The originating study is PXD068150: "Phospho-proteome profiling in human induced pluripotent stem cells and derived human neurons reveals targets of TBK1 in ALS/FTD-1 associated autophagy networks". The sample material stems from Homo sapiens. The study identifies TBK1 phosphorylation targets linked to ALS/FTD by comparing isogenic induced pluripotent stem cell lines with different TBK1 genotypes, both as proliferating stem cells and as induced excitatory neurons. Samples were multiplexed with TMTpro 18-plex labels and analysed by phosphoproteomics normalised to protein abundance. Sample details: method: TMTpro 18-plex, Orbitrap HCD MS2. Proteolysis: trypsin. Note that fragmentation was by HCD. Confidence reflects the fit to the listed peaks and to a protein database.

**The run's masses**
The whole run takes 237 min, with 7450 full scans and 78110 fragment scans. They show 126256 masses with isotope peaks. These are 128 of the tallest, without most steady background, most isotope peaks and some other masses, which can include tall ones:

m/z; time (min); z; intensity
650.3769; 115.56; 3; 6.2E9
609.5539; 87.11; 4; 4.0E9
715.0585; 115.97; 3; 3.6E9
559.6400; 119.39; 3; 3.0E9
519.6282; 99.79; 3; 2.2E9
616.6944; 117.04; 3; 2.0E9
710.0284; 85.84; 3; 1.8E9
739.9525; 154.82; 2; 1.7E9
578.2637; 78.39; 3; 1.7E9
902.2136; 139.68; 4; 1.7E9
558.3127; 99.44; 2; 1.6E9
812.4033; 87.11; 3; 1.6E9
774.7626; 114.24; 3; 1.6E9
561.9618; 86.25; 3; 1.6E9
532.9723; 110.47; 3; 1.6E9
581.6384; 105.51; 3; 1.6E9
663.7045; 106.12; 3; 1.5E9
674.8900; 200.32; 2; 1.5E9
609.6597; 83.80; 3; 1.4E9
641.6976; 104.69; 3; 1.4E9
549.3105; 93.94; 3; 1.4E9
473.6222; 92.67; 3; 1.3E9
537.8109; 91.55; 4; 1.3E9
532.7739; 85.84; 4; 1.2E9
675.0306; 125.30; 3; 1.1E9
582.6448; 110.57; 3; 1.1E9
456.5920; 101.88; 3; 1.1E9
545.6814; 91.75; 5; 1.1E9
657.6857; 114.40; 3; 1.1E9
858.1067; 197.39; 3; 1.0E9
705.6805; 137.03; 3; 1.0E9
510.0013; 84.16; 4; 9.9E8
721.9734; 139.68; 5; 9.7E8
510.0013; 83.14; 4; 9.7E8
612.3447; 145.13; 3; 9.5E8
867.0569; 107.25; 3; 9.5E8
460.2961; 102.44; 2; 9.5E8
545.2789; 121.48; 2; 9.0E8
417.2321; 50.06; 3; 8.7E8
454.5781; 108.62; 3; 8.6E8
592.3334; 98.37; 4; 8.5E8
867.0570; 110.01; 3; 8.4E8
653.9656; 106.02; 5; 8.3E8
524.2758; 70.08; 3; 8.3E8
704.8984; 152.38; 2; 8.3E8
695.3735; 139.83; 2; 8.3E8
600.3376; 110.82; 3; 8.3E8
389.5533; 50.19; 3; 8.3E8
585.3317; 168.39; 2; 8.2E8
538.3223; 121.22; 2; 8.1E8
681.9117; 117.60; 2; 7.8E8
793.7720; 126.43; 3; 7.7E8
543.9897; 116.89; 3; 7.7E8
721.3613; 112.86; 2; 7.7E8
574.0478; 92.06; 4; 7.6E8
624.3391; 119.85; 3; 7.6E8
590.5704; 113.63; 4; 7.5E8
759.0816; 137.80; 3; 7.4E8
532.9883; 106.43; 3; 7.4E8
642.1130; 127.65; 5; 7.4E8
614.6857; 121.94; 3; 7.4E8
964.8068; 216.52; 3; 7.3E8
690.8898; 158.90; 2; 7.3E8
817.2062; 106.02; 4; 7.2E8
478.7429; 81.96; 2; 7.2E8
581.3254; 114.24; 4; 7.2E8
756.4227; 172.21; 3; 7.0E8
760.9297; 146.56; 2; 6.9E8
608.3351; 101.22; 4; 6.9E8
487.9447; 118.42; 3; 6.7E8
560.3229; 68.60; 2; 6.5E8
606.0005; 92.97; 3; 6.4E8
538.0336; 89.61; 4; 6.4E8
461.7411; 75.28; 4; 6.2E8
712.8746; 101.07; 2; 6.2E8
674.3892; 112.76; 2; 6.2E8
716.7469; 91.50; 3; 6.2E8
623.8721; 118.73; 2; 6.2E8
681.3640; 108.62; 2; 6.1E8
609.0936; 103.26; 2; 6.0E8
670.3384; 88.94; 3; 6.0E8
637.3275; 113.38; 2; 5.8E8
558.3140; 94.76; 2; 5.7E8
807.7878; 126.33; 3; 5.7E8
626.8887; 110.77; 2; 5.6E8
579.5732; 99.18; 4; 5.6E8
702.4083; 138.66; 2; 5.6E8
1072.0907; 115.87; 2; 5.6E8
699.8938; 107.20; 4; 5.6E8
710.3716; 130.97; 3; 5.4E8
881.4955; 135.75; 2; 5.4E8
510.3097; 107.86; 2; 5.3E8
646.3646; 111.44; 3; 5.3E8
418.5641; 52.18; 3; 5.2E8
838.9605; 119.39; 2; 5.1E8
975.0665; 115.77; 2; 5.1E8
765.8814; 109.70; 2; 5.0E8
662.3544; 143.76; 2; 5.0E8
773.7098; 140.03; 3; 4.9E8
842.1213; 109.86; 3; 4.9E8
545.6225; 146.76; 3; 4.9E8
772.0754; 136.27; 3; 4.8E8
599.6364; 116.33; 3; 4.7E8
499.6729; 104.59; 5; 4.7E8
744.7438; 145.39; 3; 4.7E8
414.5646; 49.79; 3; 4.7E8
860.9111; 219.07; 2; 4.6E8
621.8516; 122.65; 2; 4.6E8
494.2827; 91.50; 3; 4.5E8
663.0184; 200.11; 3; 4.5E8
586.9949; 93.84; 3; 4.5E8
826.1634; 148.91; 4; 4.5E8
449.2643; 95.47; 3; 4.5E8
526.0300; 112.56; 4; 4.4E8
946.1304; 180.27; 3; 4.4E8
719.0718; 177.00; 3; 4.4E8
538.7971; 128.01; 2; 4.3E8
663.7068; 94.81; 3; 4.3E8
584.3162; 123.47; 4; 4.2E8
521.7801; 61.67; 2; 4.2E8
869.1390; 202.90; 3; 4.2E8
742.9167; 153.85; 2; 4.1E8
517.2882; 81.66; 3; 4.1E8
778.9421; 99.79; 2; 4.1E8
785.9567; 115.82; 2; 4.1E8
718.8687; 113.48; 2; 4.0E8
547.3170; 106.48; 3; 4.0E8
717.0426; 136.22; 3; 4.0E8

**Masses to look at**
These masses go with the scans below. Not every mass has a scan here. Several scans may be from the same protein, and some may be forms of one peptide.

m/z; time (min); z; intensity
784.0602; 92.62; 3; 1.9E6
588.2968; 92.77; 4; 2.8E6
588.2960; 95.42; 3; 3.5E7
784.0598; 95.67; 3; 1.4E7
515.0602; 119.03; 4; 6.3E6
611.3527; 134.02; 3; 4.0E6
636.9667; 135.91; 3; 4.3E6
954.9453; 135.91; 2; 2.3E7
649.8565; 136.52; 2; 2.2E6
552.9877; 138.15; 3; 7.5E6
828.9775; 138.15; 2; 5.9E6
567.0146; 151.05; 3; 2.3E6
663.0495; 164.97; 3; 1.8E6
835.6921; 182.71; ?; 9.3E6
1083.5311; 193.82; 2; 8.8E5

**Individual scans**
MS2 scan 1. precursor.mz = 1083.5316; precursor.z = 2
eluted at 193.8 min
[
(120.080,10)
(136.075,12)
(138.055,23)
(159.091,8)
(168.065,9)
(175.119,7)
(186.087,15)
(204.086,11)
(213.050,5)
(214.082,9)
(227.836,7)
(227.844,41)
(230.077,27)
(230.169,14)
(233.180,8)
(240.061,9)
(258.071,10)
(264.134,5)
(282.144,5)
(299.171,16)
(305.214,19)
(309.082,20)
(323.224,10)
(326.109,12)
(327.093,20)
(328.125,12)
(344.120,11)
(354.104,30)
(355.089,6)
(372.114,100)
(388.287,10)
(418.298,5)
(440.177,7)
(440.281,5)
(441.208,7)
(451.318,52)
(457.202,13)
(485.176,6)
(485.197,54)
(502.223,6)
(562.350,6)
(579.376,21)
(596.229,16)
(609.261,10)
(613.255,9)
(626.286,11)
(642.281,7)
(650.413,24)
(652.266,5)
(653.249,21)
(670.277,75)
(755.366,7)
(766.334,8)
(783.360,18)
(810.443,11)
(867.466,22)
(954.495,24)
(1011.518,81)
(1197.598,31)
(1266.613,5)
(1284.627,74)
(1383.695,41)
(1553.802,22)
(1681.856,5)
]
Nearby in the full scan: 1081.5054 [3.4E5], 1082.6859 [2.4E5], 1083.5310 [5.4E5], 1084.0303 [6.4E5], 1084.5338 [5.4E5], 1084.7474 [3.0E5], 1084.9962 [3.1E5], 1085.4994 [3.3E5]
Proposed sequence: unassigned

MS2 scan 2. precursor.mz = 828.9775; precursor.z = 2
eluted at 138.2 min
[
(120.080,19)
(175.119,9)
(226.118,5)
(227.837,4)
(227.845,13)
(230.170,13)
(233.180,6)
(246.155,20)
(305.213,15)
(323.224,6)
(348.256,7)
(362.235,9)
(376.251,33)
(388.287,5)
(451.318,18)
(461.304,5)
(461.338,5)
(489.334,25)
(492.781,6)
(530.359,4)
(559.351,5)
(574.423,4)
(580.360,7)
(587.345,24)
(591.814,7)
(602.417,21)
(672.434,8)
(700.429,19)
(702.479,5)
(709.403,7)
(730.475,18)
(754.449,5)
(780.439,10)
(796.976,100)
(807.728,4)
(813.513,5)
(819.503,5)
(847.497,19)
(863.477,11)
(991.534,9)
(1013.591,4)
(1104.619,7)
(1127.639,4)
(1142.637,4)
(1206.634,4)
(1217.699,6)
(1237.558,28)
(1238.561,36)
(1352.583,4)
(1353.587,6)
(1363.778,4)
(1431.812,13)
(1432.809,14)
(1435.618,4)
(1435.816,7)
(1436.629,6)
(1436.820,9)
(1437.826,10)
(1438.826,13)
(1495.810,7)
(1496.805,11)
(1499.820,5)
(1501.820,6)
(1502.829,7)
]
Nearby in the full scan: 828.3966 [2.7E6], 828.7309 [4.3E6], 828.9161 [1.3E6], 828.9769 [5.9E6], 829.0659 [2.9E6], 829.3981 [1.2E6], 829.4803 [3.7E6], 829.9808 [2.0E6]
Proposed sequence: [TMTpro]-ALLQM[Oxidation]AEEK[TMTpro]
Certainty: very strong, 99%
Protein: Gamma-taxilin (TXLNG, Q9NUQ3)
Fragment ions:
m/z 451.318: y1
m/z 580.360: y2
m/z 709.403: y3
m/z 780.439: y4
m/z 376.251: b1
m/z 489.334: b2
m/z 602.417: b3
m/z 730.475: b4
m/z 1206.634: b8
m/z 863.477: y5-CH4SO
m/z 991.534: y6-CH4SO
m/z 1104.619: y7-CH4SO
m/z 1217.699: y8-CH4SO
m/z 813.513: b5-CH4SO
m/z 1013.591: b7-CH4SO
m/z 1142.637: b8-CH4SO
m/z 348.256: a1
m/z 461.338: a2
m/z 574.423: a3
m/z 702.479: a4
m/z 796.976: precursor-CH4SO^2+
m/z 305.213: intact tag
Further peaks fit a co-eluting peptide: [TMTpro]-GPQLFHM[Oxidation]DPSGTFVQC[Carbamidomethyl]DAR (3+, m/z 828.40): y1 175.119, y2 246.155, b3 587.345, b4 700.429, b5 847.497, y11 1237.558, y12 1352.583

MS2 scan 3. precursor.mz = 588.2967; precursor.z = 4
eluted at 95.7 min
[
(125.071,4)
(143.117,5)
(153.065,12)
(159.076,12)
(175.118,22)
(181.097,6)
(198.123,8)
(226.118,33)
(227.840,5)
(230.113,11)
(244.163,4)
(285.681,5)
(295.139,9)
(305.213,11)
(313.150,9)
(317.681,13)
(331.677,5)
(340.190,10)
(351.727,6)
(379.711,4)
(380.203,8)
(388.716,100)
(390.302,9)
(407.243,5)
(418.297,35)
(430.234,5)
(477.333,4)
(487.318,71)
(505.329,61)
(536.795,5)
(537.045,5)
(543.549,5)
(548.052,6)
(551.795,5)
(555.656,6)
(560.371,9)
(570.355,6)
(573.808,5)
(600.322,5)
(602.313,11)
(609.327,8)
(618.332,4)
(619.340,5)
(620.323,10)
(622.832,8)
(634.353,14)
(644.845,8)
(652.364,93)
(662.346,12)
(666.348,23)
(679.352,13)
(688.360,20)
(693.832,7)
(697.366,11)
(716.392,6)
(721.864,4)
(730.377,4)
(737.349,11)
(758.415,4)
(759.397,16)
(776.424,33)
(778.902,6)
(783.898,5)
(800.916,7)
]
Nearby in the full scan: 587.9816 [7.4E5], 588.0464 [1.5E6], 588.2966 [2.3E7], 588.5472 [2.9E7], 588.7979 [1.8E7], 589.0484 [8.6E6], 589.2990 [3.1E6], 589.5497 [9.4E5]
Proposed sequence: [TMTpro]-LSM[Oxidation]PQSAAVSTT[Phospho]PPHNRR
Certainty: strong, 90%
Alternative assignments: [TMTpro]-LSM[Oxidation]PQSAAVS[Phospho]TTPPHNRR, very weak, 5%
Positional isomers that this scan does not fully resolve.
Protein: Ral GTPase-activating protein subunit beta (RALGAPB, Q86X10)
Fragment ions (first sequence):
m/z 175.118: y1
m/z 340.190: y5^2+
m/z 776.424: y6
m/z 388.716: y6^2+
m/z 693.832: y12^2+
m/z 737.349: y13^2+
m/z 418.297: b1
m/z 505.329: b2
m/z 652.364: b3
m/z 662.346: y5-NH3
m/z 331.677: y5-NH3^2+
m/z 759.397: y6-NH3
m/z 380.203: y6-NH3^2+
m/z 430.234: y7-H3PO4^2+
m/z 573.808: y10-H3PO4^2+
m/z 609.327: y11-H3PO4^2+
m/z 644.845: y12-H3PO4^2+
m/z 688.360: y13-H3PO4^2+
m/z 800.916: y15-H3PO4^2+
m/z 487.318: b2-H2O
m/z 634.353: b3-H2O
m/z 390.302: a1
m/z 477.333: a2
m/z 159.076: SA internal
m/z 198.123: PQ-CO internal
m/z 226.118: PQ internal
m/z 230.113: SAA internal
m/z 295.139: PQS-H2O internal
m/z 313.150: PQS internal
m/z 602.313: PPHNR internal
m/z 305.213: intact tag

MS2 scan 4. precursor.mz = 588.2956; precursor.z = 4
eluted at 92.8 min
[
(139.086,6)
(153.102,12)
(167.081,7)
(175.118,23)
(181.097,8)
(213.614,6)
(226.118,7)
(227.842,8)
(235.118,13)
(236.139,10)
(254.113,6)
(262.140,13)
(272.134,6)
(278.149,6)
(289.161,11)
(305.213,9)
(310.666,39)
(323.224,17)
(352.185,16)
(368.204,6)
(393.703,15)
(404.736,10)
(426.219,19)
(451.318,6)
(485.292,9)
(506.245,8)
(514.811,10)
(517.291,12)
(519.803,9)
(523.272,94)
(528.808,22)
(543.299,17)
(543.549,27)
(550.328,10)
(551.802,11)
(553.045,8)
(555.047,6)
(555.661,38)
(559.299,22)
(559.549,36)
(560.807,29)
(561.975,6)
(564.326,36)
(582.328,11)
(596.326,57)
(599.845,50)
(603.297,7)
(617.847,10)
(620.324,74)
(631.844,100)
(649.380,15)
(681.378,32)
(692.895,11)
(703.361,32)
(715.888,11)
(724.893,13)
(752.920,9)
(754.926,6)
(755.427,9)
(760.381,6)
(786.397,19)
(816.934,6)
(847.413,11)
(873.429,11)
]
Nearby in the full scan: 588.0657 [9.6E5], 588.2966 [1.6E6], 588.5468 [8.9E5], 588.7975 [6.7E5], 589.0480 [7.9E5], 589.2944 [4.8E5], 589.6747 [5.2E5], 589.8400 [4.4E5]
Proposed sequence: [TMTpro]-RLSM[Oxidation]PQSAAVSTT[Phospho]PPHNR
Certainty: very strong, 98%
Protein: Ral GTPase-activating protein subunit beta (RALGAPB, Q86X10)
Fragment ions:
m/z 175.118: y1
m/z 289.161: y2
m/z 426.219: y3
m/z 213.614: y3^2+
m/z 523.272: y4
m/z 262.140: y4^2+
m/z 620.324: y5
m/z 310.666: y5^2+
m/z 404.736: b4^2+
m/z 517.291: b6^2+
m/z 560.807: b7^2+
m/z 596.326: b8^2+
m/z 631.844: b9^2+
m/z 681.378: b10^2+
m/z 724.893: b11^2+
m/z 272.134: y2-NH3
m/z 506.245: y4-NH3
m/z 603.297: y5-NH3
m/z 703.361: y6-H3PO4
m/z 352.185: y6-H3PO4^2+
m/z 551.802: b7-H2O^2+
m/z 715.888: b11-H2O^2+
m/z 816.934: b13-H3PO4^2+
m/z 226.118: PQ internal
m/z 235.118: PH internal
m/z 305.213: intact tag

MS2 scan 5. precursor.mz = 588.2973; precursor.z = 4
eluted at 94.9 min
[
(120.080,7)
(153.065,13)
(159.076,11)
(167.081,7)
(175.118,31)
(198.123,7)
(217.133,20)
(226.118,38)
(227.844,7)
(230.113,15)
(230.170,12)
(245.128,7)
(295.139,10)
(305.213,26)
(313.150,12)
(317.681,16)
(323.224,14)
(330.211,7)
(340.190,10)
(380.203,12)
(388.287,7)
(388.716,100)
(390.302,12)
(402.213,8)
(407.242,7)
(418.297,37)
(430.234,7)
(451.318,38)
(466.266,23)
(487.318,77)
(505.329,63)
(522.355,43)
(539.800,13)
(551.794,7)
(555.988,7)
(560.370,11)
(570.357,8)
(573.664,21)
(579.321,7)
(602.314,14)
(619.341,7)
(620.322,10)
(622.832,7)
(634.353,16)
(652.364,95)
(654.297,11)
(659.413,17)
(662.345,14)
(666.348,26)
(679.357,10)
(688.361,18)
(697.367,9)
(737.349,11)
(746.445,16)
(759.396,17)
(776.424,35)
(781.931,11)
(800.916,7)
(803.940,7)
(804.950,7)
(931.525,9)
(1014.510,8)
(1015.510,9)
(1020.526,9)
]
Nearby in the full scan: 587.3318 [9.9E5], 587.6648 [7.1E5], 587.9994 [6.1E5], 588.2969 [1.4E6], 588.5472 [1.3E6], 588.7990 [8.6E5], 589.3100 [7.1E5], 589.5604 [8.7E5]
Same precursor as scan 3. The peaks in common include that scan's b1, b2, b3, y1, y5^2+, y6, y6^2+ and y13^2+.
Proposed sequence: [TMTpro]-LSM[Oxidation]PQSAAVSTT[Phospho]PPHNRR
Certainty: moderate, 75%
Alternative assignments: [TMTpro]-LSM[Oxidation]PQS[Phospho]AAVSTTPPHNRR, very weak, 5%; [TMTpro]-LSM[Oxidation]PQSAAVS[Phospho]TTPPHNRR, very weak, 5%
Positional isomers that this scan does not fully resolve.
Protein: Ral GTPase-activating protein subunit beta (RALGAPB, Q86X10)
Fragment ions (first sequence):
m/z 175.118: y1
m/z 340.190: y5^2+
m/z 776.424: y6
m/z 388.716: y6^2+
m/z 737.349: y13^2+
m/z 418.297: b1
m/z 505.329: b2
m/z 652.364: b3
m/z 662.345: y5-NH3
m/z 759.396: y6-NH3
m/z 380.203: y6-NH3^2+
m/z 430.234: y7-H3PO4^2+
m/z 688.361: y13-H3PO4^2+
m/z 800.916: y15-H3PO4^2+
m/z 487.318: b2-H2O
m/z 634.353: b3-H2O
m/z 390.302: a1
m/z 159.076: SA internal
m/z 198.123: PQ-CO internal
m/z 226.118: PQ internal
m/z 230.113: SAA internal
m/z 295.139: PQS-H2O internal
m/z 313.150: PQS internal
m/z 602.314: PPHNR internal
m/z 305.213: intact tag

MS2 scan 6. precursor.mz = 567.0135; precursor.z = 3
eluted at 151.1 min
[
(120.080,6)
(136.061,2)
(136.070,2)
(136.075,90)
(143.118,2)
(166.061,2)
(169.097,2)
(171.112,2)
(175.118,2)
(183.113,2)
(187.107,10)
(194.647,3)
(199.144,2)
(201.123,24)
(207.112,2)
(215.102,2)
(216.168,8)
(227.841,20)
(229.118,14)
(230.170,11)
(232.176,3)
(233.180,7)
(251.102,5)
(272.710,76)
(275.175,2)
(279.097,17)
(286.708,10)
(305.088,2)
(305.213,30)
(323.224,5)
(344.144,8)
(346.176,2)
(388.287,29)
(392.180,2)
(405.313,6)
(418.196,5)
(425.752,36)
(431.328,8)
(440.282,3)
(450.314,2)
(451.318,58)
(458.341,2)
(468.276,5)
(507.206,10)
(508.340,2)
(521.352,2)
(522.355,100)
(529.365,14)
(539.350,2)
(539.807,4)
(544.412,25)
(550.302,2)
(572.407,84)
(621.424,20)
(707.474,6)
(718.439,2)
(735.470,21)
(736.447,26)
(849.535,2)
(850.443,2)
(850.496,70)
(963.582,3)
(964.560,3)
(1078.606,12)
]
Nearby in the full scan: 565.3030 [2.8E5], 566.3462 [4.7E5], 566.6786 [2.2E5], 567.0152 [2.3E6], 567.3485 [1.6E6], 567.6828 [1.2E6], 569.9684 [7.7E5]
Proposed sequence: [TMTpro]-GDIFLLDLGK[TMTpro]
Certainty: very strong, 98%
Protein: Villin-like protein (VILL, O15195)
Fragment ions:
m/z 451.318: y1
m/z 508.340: y2
m/z 621.424: y3
m/z 736.447: y4
m/z 849.535: y5
m/z 850.496: b5
m/z 963.582: b6
m/z 1078.606: b7
m/z 718.439: y4-H2O
m/z 120.080: imm F
m/z 305.213: intact tag

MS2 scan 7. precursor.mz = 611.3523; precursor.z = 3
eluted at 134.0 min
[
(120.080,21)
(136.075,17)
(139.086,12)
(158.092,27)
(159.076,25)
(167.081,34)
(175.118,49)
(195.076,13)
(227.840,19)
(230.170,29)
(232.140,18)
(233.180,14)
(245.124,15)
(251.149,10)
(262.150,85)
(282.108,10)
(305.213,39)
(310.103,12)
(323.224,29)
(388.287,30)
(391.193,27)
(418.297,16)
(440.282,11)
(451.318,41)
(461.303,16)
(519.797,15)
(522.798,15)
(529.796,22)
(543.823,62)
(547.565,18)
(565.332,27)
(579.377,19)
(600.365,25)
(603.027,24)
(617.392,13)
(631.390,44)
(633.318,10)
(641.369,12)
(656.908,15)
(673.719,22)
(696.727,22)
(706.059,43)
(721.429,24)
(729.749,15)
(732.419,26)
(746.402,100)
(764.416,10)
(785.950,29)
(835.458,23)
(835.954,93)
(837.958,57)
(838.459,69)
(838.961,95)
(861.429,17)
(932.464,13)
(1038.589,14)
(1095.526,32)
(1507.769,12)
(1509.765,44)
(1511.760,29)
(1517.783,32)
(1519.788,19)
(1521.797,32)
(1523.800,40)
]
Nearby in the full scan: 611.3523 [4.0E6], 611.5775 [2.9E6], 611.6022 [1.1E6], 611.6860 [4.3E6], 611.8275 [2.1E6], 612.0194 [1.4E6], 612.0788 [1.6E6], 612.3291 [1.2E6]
Proposed sequence: [TMTpro]-K[TMTpro]YADLLEESR
Certainty: very strong, 99%
Protein: Gamma-taxilin (TXLNG, Q9NUQ3)
Fragment ions:
m/z 175.118: y1
m/z 262.150: y2
m/z 391.193: y3
m/z 633.318: y5
m/z 746.402: y6
m/z 861.429: y7
m/z 932.464: y8
m/z 1095.526: y9
m/z 543.823: b4^2+
m/z 600.365: b5^2+
m/z 656.908: b6^2+
m/z 721.429: b7^2+
m/z 785.950: b8^2+
m/z 158.092: y1-NH3
m/z 245.124: y2-NH3
m/z 136.075: imm Y
m/z 305.213: intact tag

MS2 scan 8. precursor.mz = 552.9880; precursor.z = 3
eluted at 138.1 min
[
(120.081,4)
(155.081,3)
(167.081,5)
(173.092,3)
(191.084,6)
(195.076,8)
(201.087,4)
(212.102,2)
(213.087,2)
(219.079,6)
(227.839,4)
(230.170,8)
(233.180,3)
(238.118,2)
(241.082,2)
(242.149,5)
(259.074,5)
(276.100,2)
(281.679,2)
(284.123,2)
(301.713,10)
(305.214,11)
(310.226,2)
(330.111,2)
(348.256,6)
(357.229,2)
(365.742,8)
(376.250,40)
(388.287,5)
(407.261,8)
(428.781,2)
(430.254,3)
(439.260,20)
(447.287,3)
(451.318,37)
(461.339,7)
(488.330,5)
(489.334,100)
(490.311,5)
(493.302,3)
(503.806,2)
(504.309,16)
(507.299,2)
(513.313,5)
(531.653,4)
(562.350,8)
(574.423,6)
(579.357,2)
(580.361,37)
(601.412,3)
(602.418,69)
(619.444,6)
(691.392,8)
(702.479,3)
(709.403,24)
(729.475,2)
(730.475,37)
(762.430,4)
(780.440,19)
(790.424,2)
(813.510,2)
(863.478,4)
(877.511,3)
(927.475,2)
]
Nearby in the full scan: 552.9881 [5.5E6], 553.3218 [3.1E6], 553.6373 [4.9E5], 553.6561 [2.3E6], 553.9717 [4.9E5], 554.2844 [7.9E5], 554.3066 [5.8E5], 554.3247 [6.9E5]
The same neutral mass as scan 2, at another charge and at about the same time. Recurring here: scan 2's b1, b2, b3, b4, y1, y2, y3 and y4.
Proposed sequence: [TMTpro]-ALLQM[Oxidation]AEEK[TMTpro]
Certainty: very strong, 99%
Protein: Gamma-taxilin (TXLNG, Q9NUQ3)
Fragment ions:
m/z 451.318: y1
m/z 580.361: y2
m/z 709.403: y3
m/z 780.440: y4
m/z 927.475: y5
m/z 376.250: b1
m/z 489.334: b2
m/z 602.418: b3
m/z 730.475: b4
m/z 877.511: b5
m/z 562.350: y2-H2O
m/z 281.679: y2-H2O^2+
m/z 691.392: y3-H2O
m/z 762.430: y4-H2O
m/z 863.478: y5-CH4SO
m/z 813.510: b5-CH4SO
m/z 348.256: a1
m/z 461.339: a2
m/z 574.423: a3
m/z 702.479: a4
m/z 531.653: precursor-CH4SO^3+
m/z 173.092: AE-CO internal
m/z 191.084: M[Oxidation]A-CO internal
m/z 201.087: AE internal
m/z 219.079: M[Oxidation]A internal
m/z 242.149: LQ internal
m/z 276.100: QM[Oxidation] internal
m/z 305.214: intact tag

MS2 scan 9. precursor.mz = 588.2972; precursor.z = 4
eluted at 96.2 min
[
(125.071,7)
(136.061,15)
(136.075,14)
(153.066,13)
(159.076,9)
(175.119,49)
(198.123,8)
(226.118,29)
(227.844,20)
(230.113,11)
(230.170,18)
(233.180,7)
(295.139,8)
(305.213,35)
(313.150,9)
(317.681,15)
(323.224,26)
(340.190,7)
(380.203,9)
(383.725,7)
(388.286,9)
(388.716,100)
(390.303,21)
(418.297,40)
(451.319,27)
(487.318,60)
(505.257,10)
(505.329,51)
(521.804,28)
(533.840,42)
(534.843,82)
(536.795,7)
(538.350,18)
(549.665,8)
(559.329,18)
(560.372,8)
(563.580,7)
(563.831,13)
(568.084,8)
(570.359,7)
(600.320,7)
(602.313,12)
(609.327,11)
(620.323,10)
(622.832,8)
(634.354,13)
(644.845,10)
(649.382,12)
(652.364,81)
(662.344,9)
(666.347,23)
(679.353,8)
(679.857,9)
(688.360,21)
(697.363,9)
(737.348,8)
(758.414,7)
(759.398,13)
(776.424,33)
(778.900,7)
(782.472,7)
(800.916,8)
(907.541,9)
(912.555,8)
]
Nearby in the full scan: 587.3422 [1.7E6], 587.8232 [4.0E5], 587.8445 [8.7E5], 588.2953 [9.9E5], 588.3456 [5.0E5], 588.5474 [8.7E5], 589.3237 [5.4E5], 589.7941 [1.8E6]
Same precursor as scan 3. Shared peaks include that scan's b1, b2, b3, y1, y5^2+, y6, y6^2+ and y13^2+.
Proposed sequence: [TMTpro]-LSM[Oxidation]PQSAAVSTT[Phospho]PPHNRR
Certainty: weak, 50%
Alternative assignments: [TMTpro]-LSM[Oxidation]PQSAAVS[Phospho]TTPPHNRR, very weak, 35%; [TMTpro]-LSM[Oxidation]PQSAAVST[Phospho]TPPHNRR, very weak, 15%
Positional isomers that this scan does not fully resolve.
Protein: Ral GTPase-activating protein subunit beta (RALGAPB, Q86X10)
Fragment ions (first sequence):
m/z 175.119: y1
m/z 340.190: y5^2+
m/z 776.424: y6
m/z 388.716: y6^2+
m/z 737.348: y13^2+
m/z 418.297: b1
m/z 505.329: b2
m/z 652.364: b3
m/z 662.344: y5-NH3
m/z 759.398: y6-NH3
m/z 380.203: y6-NH3^2+
m/z 609.327: y11-H3PO4^2+
m/z 644.845: y12-H3PO4^2+
m/z 688.360: y13-H3PO4^2+
m/z 800.916: y15-H3PO4^2+
m/z 487.318: b2-H2O
m/z 634.354: b3-H2O
m/z 390.303: a1
m/z 159.076: SA internal
m/z 198.123: PQ-CO internal
m/z 226.118: PQ internal
m/z 230.113: SAA internal
m/z 295.139: PQS-H2O internal
m/z 313.150: PQS internal
m/z 602.313: PPHNR internal
m/z 305.213: intact tag

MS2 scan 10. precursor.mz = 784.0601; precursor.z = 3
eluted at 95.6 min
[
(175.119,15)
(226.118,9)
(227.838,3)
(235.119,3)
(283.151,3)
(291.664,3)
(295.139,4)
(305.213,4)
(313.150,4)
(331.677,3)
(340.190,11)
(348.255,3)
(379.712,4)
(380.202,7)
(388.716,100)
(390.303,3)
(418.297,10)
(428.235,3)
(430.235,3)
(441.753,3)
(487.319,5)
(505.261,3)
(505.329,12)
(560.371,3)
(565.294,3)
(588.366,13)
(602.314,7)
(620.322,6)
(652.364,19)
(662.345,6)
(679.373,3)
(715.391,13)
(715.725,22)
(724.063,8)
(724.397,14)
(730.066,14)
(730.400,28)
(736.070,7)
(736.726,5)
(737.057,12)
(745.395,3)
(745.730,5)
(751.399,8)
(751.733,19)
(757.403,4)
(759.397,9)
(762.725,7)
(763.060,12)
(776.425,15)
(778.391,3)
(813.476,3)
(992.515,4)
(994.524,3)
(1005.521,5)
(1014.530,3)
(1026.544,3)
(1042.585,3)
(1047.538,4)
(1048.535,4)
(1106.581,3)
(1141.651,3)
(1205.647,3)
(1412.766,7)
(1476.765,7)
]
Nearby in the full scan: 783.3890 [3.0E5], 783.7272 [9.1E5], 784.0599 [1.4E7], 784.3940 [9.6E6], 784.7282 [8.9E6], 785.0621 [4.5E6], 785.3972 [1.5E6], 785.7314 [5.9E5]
Same neutral mass as scan 3, in a different charge state and at about the same time. Recurring here: that scan's b1, b2, b3, y1, y5^2+, y6 and y6^2+.
Proposed sequence: [TMTpro]-LSM[Oxidation]PQSAAVSTT[Phospho]PPHNRR
Certainty: strong, 95%
Protein: Ral GTPase-activating protein subunit beta (RALGAPB, Q86X10)
Fragment ions:
m/z 175.119: y1
m/z 291.664: y4^2+
m/z 679.373: y5
m/z 340.190: y5^2+
m/z 776.425: y6
m/z 388.716: y6^2+
m/z 418.297: b1
m/z 505.329: b2
m/z 652.364: b3
m/z 1106.581: b8
m/z 1205.647: b9
m/z 428.235: y3-NH3
m/z 565.294: y4-NH3
m/z 283.151: y4-NH3^2+
m/z 662.345: y5-NH3
m/z 331.677: y5-NH3^2+
m/z 759.397: y6-NH3
m/z 380.202: y6-NH3^2+
m/z 430.235: y7-H3PO4^2+
m/z 1047.538: y9-H3PO4
m/z 487.319: b2-H2O
m/z 588.366: b3-CH4SO
m/z 813.476: b5-CH4SO
m/z 1042.585: b8-CH4SO
m/z 1141.651: b9-CH4SO
m/z 1476.765: b12-H3PO4
m/z 390.303: a1
m/z 751.399: precursor-H3PO4^3+
m/z 762.725: precursor-CH4SO^3+
m/z 226.118: PQ internal
m/z 235.119: PH internal
m/z 295.139: PQS-H2O internal
m/z 313.150: PQS internal
m/z 505.261: PHNR internal
m/z 602.314: PPHNR internal
m/z 305.213: intact tag
m/z 751.733: precursor-H3PO4^3+ 13C
m/z 763.060: precursor-CH4SO^3+ 13C
m/z 1048.535: y9-H3PO4 13C

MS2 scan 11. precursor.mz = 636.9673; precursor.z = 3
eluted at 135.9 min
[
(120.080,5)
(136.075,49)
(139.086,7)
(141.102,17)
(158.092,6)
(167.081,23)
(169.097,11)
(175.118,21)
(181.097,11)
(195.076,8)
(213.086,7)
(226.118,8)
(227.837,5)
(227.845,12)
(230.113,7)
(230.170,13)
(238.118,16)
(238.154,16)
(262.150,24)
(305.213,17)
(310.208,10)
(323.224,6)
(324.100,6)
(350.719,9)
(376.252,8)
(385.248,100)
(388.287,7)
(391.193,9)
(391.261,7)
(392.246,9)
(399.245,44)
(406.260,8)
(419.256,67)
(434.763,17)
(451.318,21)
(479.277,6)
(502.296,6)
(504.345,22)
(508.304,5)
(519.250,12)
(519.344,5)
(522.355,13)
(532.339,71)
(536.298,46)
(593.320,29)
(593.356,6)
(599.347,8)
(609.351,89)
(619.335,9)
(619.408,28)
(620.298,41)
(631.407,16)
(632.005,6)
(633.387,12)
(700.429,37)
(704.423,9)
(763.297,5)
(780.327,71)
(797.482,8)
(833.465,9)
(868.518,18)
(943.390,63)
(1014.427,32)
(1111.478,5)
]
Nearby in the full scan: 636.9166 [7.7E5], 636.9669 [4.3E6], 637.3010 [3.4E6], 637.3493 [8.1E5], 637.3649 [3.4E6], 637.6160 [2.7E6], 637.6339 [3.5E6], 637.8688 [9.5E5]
Proposed sequence: [TMTpro]-NLVS[Phospho]PAYC[Carbamidomethyl]TQESR
Certainty: very strong, 99%
Protein: Gamma-taxilin (TXLNG, Q9NUQ3)
Fragment ions:
m/z 175.118: y1
m/z 262.150: y2
m/z 391.193: y3
m/z 519.250: y4
m/z 620.298: y5
m/z 780.327: y6
m/z 943.390: y7
m/z 1014.427: y8
m/z 1111.478: y9
m/z 419.256: b1
m/z 532.339: b2
m/z 631.407: b3
m/z 158.092: y1-NH3
m/z 763.297: y6-NH3
m/z 700.429: b4-H3PO4
m/z 797.482: b5-H3PO4
m/z 868.518: b6-H3PO4
m/z 391.261: a1
m/z 504.345: a2
m/z 141.102: PA-CO internal
m/z 169.097: PA internal
m/z 230.113: TQ internal
m/z 324.100: YC[Carbamidomethyl] internal
m/z 136.075: imm Y
m/z 305.213: intact tag

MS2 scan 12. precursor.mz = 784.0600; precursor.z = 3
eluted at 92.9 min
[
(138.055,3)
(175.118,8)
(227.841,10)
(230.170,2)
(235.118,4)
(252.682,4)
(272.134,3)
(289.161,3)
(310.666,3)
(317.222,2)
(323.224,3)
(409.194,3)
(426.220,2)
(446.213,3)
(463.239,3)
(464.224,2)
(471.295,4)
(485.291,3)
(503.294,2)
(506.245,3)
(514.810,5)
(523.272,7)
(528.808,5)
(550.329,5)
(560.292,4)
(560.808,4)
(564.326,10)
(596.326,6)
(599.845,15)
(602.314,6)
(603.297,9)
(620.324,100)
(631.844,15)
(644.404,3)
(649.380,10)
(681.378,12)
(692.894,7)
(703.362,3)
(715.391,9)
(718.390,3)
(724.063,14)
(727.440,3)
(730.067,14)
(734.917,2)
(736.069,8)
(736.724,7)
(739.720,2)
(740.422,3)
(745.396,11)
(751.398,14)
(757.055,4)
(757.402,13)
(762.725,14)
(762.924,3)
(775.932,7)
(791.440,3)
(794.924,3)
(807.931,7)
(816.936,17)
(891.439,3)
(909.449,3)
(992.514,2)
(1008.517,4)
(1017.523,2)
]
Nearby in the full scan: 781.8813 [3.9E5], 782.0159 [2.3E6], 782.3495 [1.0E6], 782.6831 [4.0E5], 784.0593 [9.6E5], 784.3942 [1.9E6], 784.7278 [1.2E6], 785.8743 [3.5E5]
Same neutral mass as scan 4, at another charge and at about the same time. Shared peaks include scan 4's b9^2+, b10^2+, y1, y2, y3, y4, y5 and y5^2+.
Proposed sequence: [TMTpro]-RLSM[Oxidation]PQSAAVSTT[Phospho]PPHNR
Certainty: strong, 95%
Protein: Ral GTPase-activating protein subunit beta (RALGAPB, Q86X10)
Fragment ions:
m/z 175.118: y1
m/z 289.161: y2
m/z 426.220: y3
m/z 523.272: y4
m/z 620.324: y5
m/z 310.666: y5^2+
m/z 560.808: b7^2+
m/z 596.326: b8^2+
m/z 631.844: b9^2+
m/z 681.378: b10^2+
m/z 272.134: y2-NH3
m/z 409.194: y3-NH3
m/z 506.245: y4-NH3
m/z 603.297: y5-NH3
m/z 703.362: y6-H3PO4
m/z 891.439: y8-H3PO4
m/z 644.404: b3-NH3
m/z 791.440: b4-NH3
m/z 816.936: b13-H3PO4^2+
m/z 751.398: precursor-H3PO4^3+
m/z 762.725: precursor-CH4SO^3+
m/z 235.118: PH internal
m/z 446.213: PPHN internal

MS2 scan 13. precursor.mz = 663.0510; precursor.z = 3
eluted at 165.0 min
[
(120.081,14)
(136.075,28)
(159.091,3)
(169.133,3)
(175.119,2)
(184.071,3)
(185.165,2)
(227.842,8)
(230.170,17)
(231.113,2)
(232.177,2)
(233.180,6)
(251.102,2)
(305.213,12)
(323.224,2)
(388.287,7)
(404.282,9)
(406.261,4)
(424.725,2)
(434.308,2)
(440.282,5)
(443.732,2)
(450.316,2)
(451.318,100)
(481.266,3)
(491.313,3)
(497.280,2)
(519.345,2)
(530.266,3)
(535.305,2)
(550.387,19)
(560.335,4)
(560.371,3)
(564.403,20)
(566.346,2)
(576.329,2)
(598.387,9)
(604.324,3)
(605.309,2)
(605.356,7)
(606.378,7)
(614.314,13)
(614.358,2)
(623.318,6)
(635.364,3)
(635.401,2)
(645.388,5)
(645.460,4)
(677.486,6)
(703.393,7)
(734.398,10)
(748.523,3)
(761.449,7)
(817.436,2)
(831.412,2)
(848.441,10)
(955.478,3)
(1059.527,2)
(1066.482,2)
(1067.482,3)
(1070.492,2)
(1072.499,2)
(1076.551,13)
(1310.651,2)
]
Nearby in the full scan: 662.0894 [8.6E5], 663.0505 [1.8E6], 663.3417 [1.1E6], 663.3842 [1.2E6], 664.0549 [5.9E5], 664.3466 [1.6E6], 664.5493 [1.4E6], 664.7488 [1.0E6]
Proposed sequence: [TMTpro]-VSNENLDYAILK[TMTpro]
Certainty: very strong, 99%
Protein: Serine protease FAM111B (FAM111B, Q6SJ93)
Fragment ions:
m/z 451.318: y1
m/z 564.403: y2
m/z 677.486: y3
m/z 748.523: y4
m/z 404.282: b1
m/z 491.313: b2
m/z 605.356: b3
m/z 734.398: b4
m/z 848.441: b5
m/z 1076.551: b7
m/z 1310.651: b9
m/z 831.412: b5-NH3
m/z 1059.527: b7-NH3
m/z 136.075: imm Y
m/z 305.213: intact tag

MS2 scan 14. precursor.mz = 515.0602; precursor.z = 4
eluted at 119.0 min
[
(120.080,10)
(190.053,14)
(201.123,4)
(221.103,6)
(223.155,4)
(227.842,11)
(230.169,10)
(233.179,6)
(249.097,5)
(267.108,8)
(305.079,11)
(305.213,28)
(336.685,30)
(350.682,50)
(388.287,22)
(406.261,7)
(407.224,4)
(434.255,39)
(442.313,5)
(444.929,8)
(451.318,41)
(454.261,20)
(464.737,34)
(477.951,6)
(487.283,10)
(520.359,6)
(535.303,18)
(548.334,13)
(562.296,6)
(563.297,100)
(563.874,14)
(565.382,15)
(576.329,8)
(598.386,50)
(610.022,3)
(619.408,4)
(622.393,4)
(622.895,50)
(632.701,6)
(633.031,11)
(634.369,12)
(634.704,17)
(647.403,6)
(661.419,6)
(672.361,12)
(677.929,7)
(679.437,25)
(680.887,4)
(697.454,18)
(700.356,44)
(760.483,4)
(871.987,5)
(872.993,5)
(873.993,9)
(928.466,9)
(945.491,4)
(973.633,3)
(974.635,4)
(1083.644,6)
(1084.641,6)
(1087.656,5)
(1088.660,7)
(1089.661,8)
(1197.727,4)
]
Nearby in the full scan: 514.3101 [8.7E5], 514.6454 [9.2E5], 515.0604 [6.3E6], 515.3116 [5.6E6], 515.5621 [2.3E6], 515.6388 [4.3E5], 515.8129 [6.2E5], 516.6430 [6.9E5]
Proposed sequence: [TMTpro]-EEHIDK[TMTpro]VFK[TMTpro]
Certainty: very strong, 99%
Protein: Gamma-taxilin (TXLNG, Q9NUQ3) (or a close relative)
Fragment ions:
m/z 451.318: y1
m/z 598.386: y2
m/z 697.454: y3
m/z 565.382: y4^2+
m/z 622.895: y5^2+
m/z 679.437: y6^2+
m/z 434.255: b1
m/z 563.297: b2
m/z 700.356: b3
m/z 350.682: b3^2+
m/z 407.224: b4^2+
m/z 928.466: b5
m/z 464.737: b5^2+
m/z 680.887: b6^2+
m/z 454.261: b6^3+
m/z 487.283: b7^3+
m/z 406.261: a1
m/z 535.303: a2
m/z 672.361: a3
m/z 249.097: EH-H2O internal
m/z 267.108: EH internal
m/z 548.334: DK[TMTpro] internal
m/z 647.403: DK[TMTpro]V internal
m/z 661.419: IDK[TMTpro] internal
m/z 760.483: IDK[TMTpro]V internal
m/z 120.080: imm F
m/z 305.213: intact tag

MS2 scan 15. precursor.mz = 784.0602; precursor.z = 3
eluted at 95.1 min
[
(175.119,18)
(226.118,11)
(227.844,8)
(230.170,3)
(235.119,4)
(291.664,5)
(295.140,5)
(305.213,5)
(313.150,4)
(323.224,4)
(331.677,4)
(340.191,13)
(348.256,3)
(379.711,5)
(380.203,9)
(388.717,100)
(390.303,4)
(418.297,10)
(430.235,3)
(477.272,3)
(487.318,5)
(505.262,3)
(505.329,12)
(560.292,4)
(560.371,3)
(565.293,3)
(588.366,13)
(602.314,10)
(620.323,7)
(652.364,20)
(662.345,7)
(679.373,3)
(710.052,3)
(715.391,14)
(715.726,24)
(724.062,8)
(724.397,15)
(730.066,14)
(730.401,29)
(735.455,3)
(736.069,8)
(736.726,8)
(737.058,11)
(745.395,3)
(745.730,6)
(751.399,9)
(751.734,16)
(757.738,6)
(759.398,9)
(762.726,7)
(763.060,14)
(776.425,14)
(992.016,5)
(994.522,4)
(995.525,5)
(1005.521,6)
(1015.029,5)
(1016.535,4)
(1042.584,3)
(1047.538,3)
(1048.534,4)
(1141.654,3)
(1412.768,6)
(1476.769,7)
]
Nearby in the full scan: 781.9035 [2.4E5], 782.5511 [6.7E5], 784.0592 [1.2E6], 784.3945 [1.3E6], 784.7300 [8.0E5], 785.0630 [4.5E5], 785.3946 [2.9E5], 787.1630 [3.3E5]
Same precursor as scan 10. Shared peaks include that scan's b2, b3, y1, y4^2+, y5, y5^2+, y6 and y6^2+.
Proposed sequence: [TMTpro]-LSM[Oxidation]PQSAAVSTT[Phospho]PPHNRR
Certainty: strong, 90%
Alternative assignments: [TMTpro]-LSM[Oxidation]PQS[Phospho]AAVSTTPPHNRR, very weak, 5%
Positional isomers that this scan does not fully resolve.
Protein: Ral GTPase-activating protein subunit beta (RALGAPB, Q86X10)
Fragment ions (first sequence):
m/z 175.119: y1
m/z 291.664: y4^2+
m/z 679.373: y5
m/z 340.191: y5^2+
m/z 776.425: y6
m/z 388.717: y6^2+
m/z 418.297: b1
m/z 505.329: b2
m/z 652.364: b3
m/z 565.293: y4-NH3
m/z 662.345: y5-NH3
m/z 331.677: y5-NH3^2+
m/z 759.398: y6-NH3
m/z 380.203: y6-NH3^2+
m/z 430.235: y7-H3PO4^2+
m/z 1047.538: y9-H3PO4
m/z 487.318: b2-H2O
m/z 588.366: b3-CH4SO
m/z 1042.584: b8-CH4SO
m/z 1141.654: b9-CH4SO
m/z 1476.769: b12-H3PO4
m/z 390.303: a1
m/z 751.399: precursor-H3PO4^3+
m/z 762.726: precursor-CH4SO^3+
m/z 226.118: PQ internal
m/z 235.119: PH internal
m/z 295.140: PQS-H2O internal
m/z 313.150: PQS internal
m/z 505.262: PHNR internal
m/z 602.314: PPHNR internal
m/z 305.213: intact tag
m/z 751.734: precursor-H3PO4^3+ 13C
m/z 763.060: precursor-CH4SO^3+ 13C
m/z 1048.534: y9-H3PO4 13C

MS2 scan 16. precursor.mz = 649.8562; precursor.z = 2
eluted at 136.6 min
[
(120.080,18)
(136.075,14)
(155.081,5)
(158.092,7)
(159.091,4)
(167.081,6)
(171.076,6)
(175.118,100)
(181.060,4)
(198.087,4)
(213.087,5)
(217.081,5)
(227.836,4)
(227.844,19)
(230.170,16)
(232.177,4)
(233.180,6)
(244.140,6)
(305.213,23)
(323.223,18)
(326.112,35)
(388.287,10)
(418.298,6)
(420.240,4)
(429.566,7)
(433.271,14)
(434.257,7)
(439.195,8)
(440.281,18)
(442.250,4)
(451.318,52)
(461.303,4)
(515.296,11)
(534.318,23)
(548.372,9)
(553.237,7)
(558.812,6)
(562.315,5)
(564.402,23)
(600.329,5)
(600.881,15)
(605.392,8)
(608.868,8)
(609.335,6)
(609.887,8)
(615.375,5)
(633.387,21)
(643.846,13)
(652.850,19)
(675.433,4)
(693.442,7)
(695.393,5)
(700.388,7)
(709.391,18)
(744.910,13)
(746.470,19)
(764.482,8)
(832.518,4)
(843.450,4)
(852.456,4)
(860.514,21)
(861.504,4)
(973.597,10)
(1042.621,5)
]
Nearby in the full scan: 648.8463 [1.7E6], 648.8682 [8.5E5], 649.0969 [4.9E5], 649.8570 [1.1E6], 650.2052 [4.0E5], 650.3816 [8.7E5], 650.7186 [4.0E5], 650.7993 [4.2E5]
Proposed sequence: [TMTpro]-QTVINIC[Trioxidation]R
Certainty: strong, 90%
Protein: Ral GTPase-activating protein subunit beta (RALGAPB, Q86X10)
Fragment ions:
m/z 175.118: y1
m/z 326.112: y2
m/z 439.195: y3
m/z 553.237: y4
m/z 433.271: b1
m/z 534.318: b2
m/z 633.387: b3
m/z 746.470: b4
m/z 860.514: b5
m/z 973.597: b6
m/z 158.092: y1-NH3
m/z 615.375: b3-H2O
m/z 605.392: a3
m/z 832.518: a5
m/z 305.213: intact tag

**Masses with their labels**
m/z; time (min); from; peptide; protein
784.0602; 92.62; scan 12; [TMTpro]-RLSM[Oxidation]PQSAAVSTT[Phospho]PPHNR; RALGAPB
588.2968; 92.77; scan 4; [TMTpro]-RLSM[Oxidation]PQSAAVSTT[Phospho]PPHNR; RALGAPB
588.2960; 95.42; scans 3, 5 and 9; [TMTpro]-LSM[Oxidation]PQSAAVSTT[Phospho]PPHNRR (site uncertain); RALGAPB
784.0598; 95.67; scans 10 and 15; [TMTpro]-LSM[Oxidation]PQSAAVSTT[Phospho]PPHNRR; RALGAPB
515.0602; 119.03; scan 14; [TMTpro]-EEHIDK[TMTpro]VFK[TMTpro]; TXLNG (or a close relative)
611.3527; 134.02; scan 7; [TMTpro]-K[TMTpro]YADLLEESR; TXLNG
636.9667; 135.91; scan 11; [TMTpro]-NLVS[Phospho]PAYC[Carbamidomethyl]TQESR; TXLNG
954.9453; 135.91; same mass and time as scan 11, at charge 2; [TMTpro]-NLVS[Phospho]PAYC[Carbamidomethyl]TQESR; TXLNG
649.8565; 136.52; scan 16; [TMTpro]-QTVINIC[Trioxidation]R; RALGAPB
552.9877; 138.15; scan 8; [TMTpro]-ALLQM[Oxidation]AEEK[TMTpro]; TXLNG
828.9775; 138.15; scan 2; [TMTpro]-ALLQM[Oxidation]AEEK[TMTpro]; TXLNG
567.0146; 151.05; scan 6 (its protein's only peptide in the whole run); [TMTpro]-GDIFLLDLGK[TMTpro]; VILL (rests on one peptide)
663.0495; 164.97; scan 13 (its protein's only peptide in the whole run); [TMTpro]-VSNENLDYAILK[TMTpro]; FAM111B (rests on one peptide)
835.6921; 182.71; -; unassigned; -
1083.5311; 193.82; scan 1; unassigned; -

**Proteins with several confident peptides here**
- Scans 2, 7, 8, 11 and 14: 4 peptides of Gamma-taxilin (TXLNG, Q9NUQ3). These scans cover residues 94-106, 162-171, 287-295 and 409-417 of its 528 residues. 1 of the peptides could also come from a close relative.
- Scans 3, 4, 5, 9, 10, 12, 15 and 16: 3 peptides of Ral GTPase-activating protein subunit beta (RALGAPB, Q86X10). These scans cover residues 367-385 and 1436-1443 of its 1494 residues.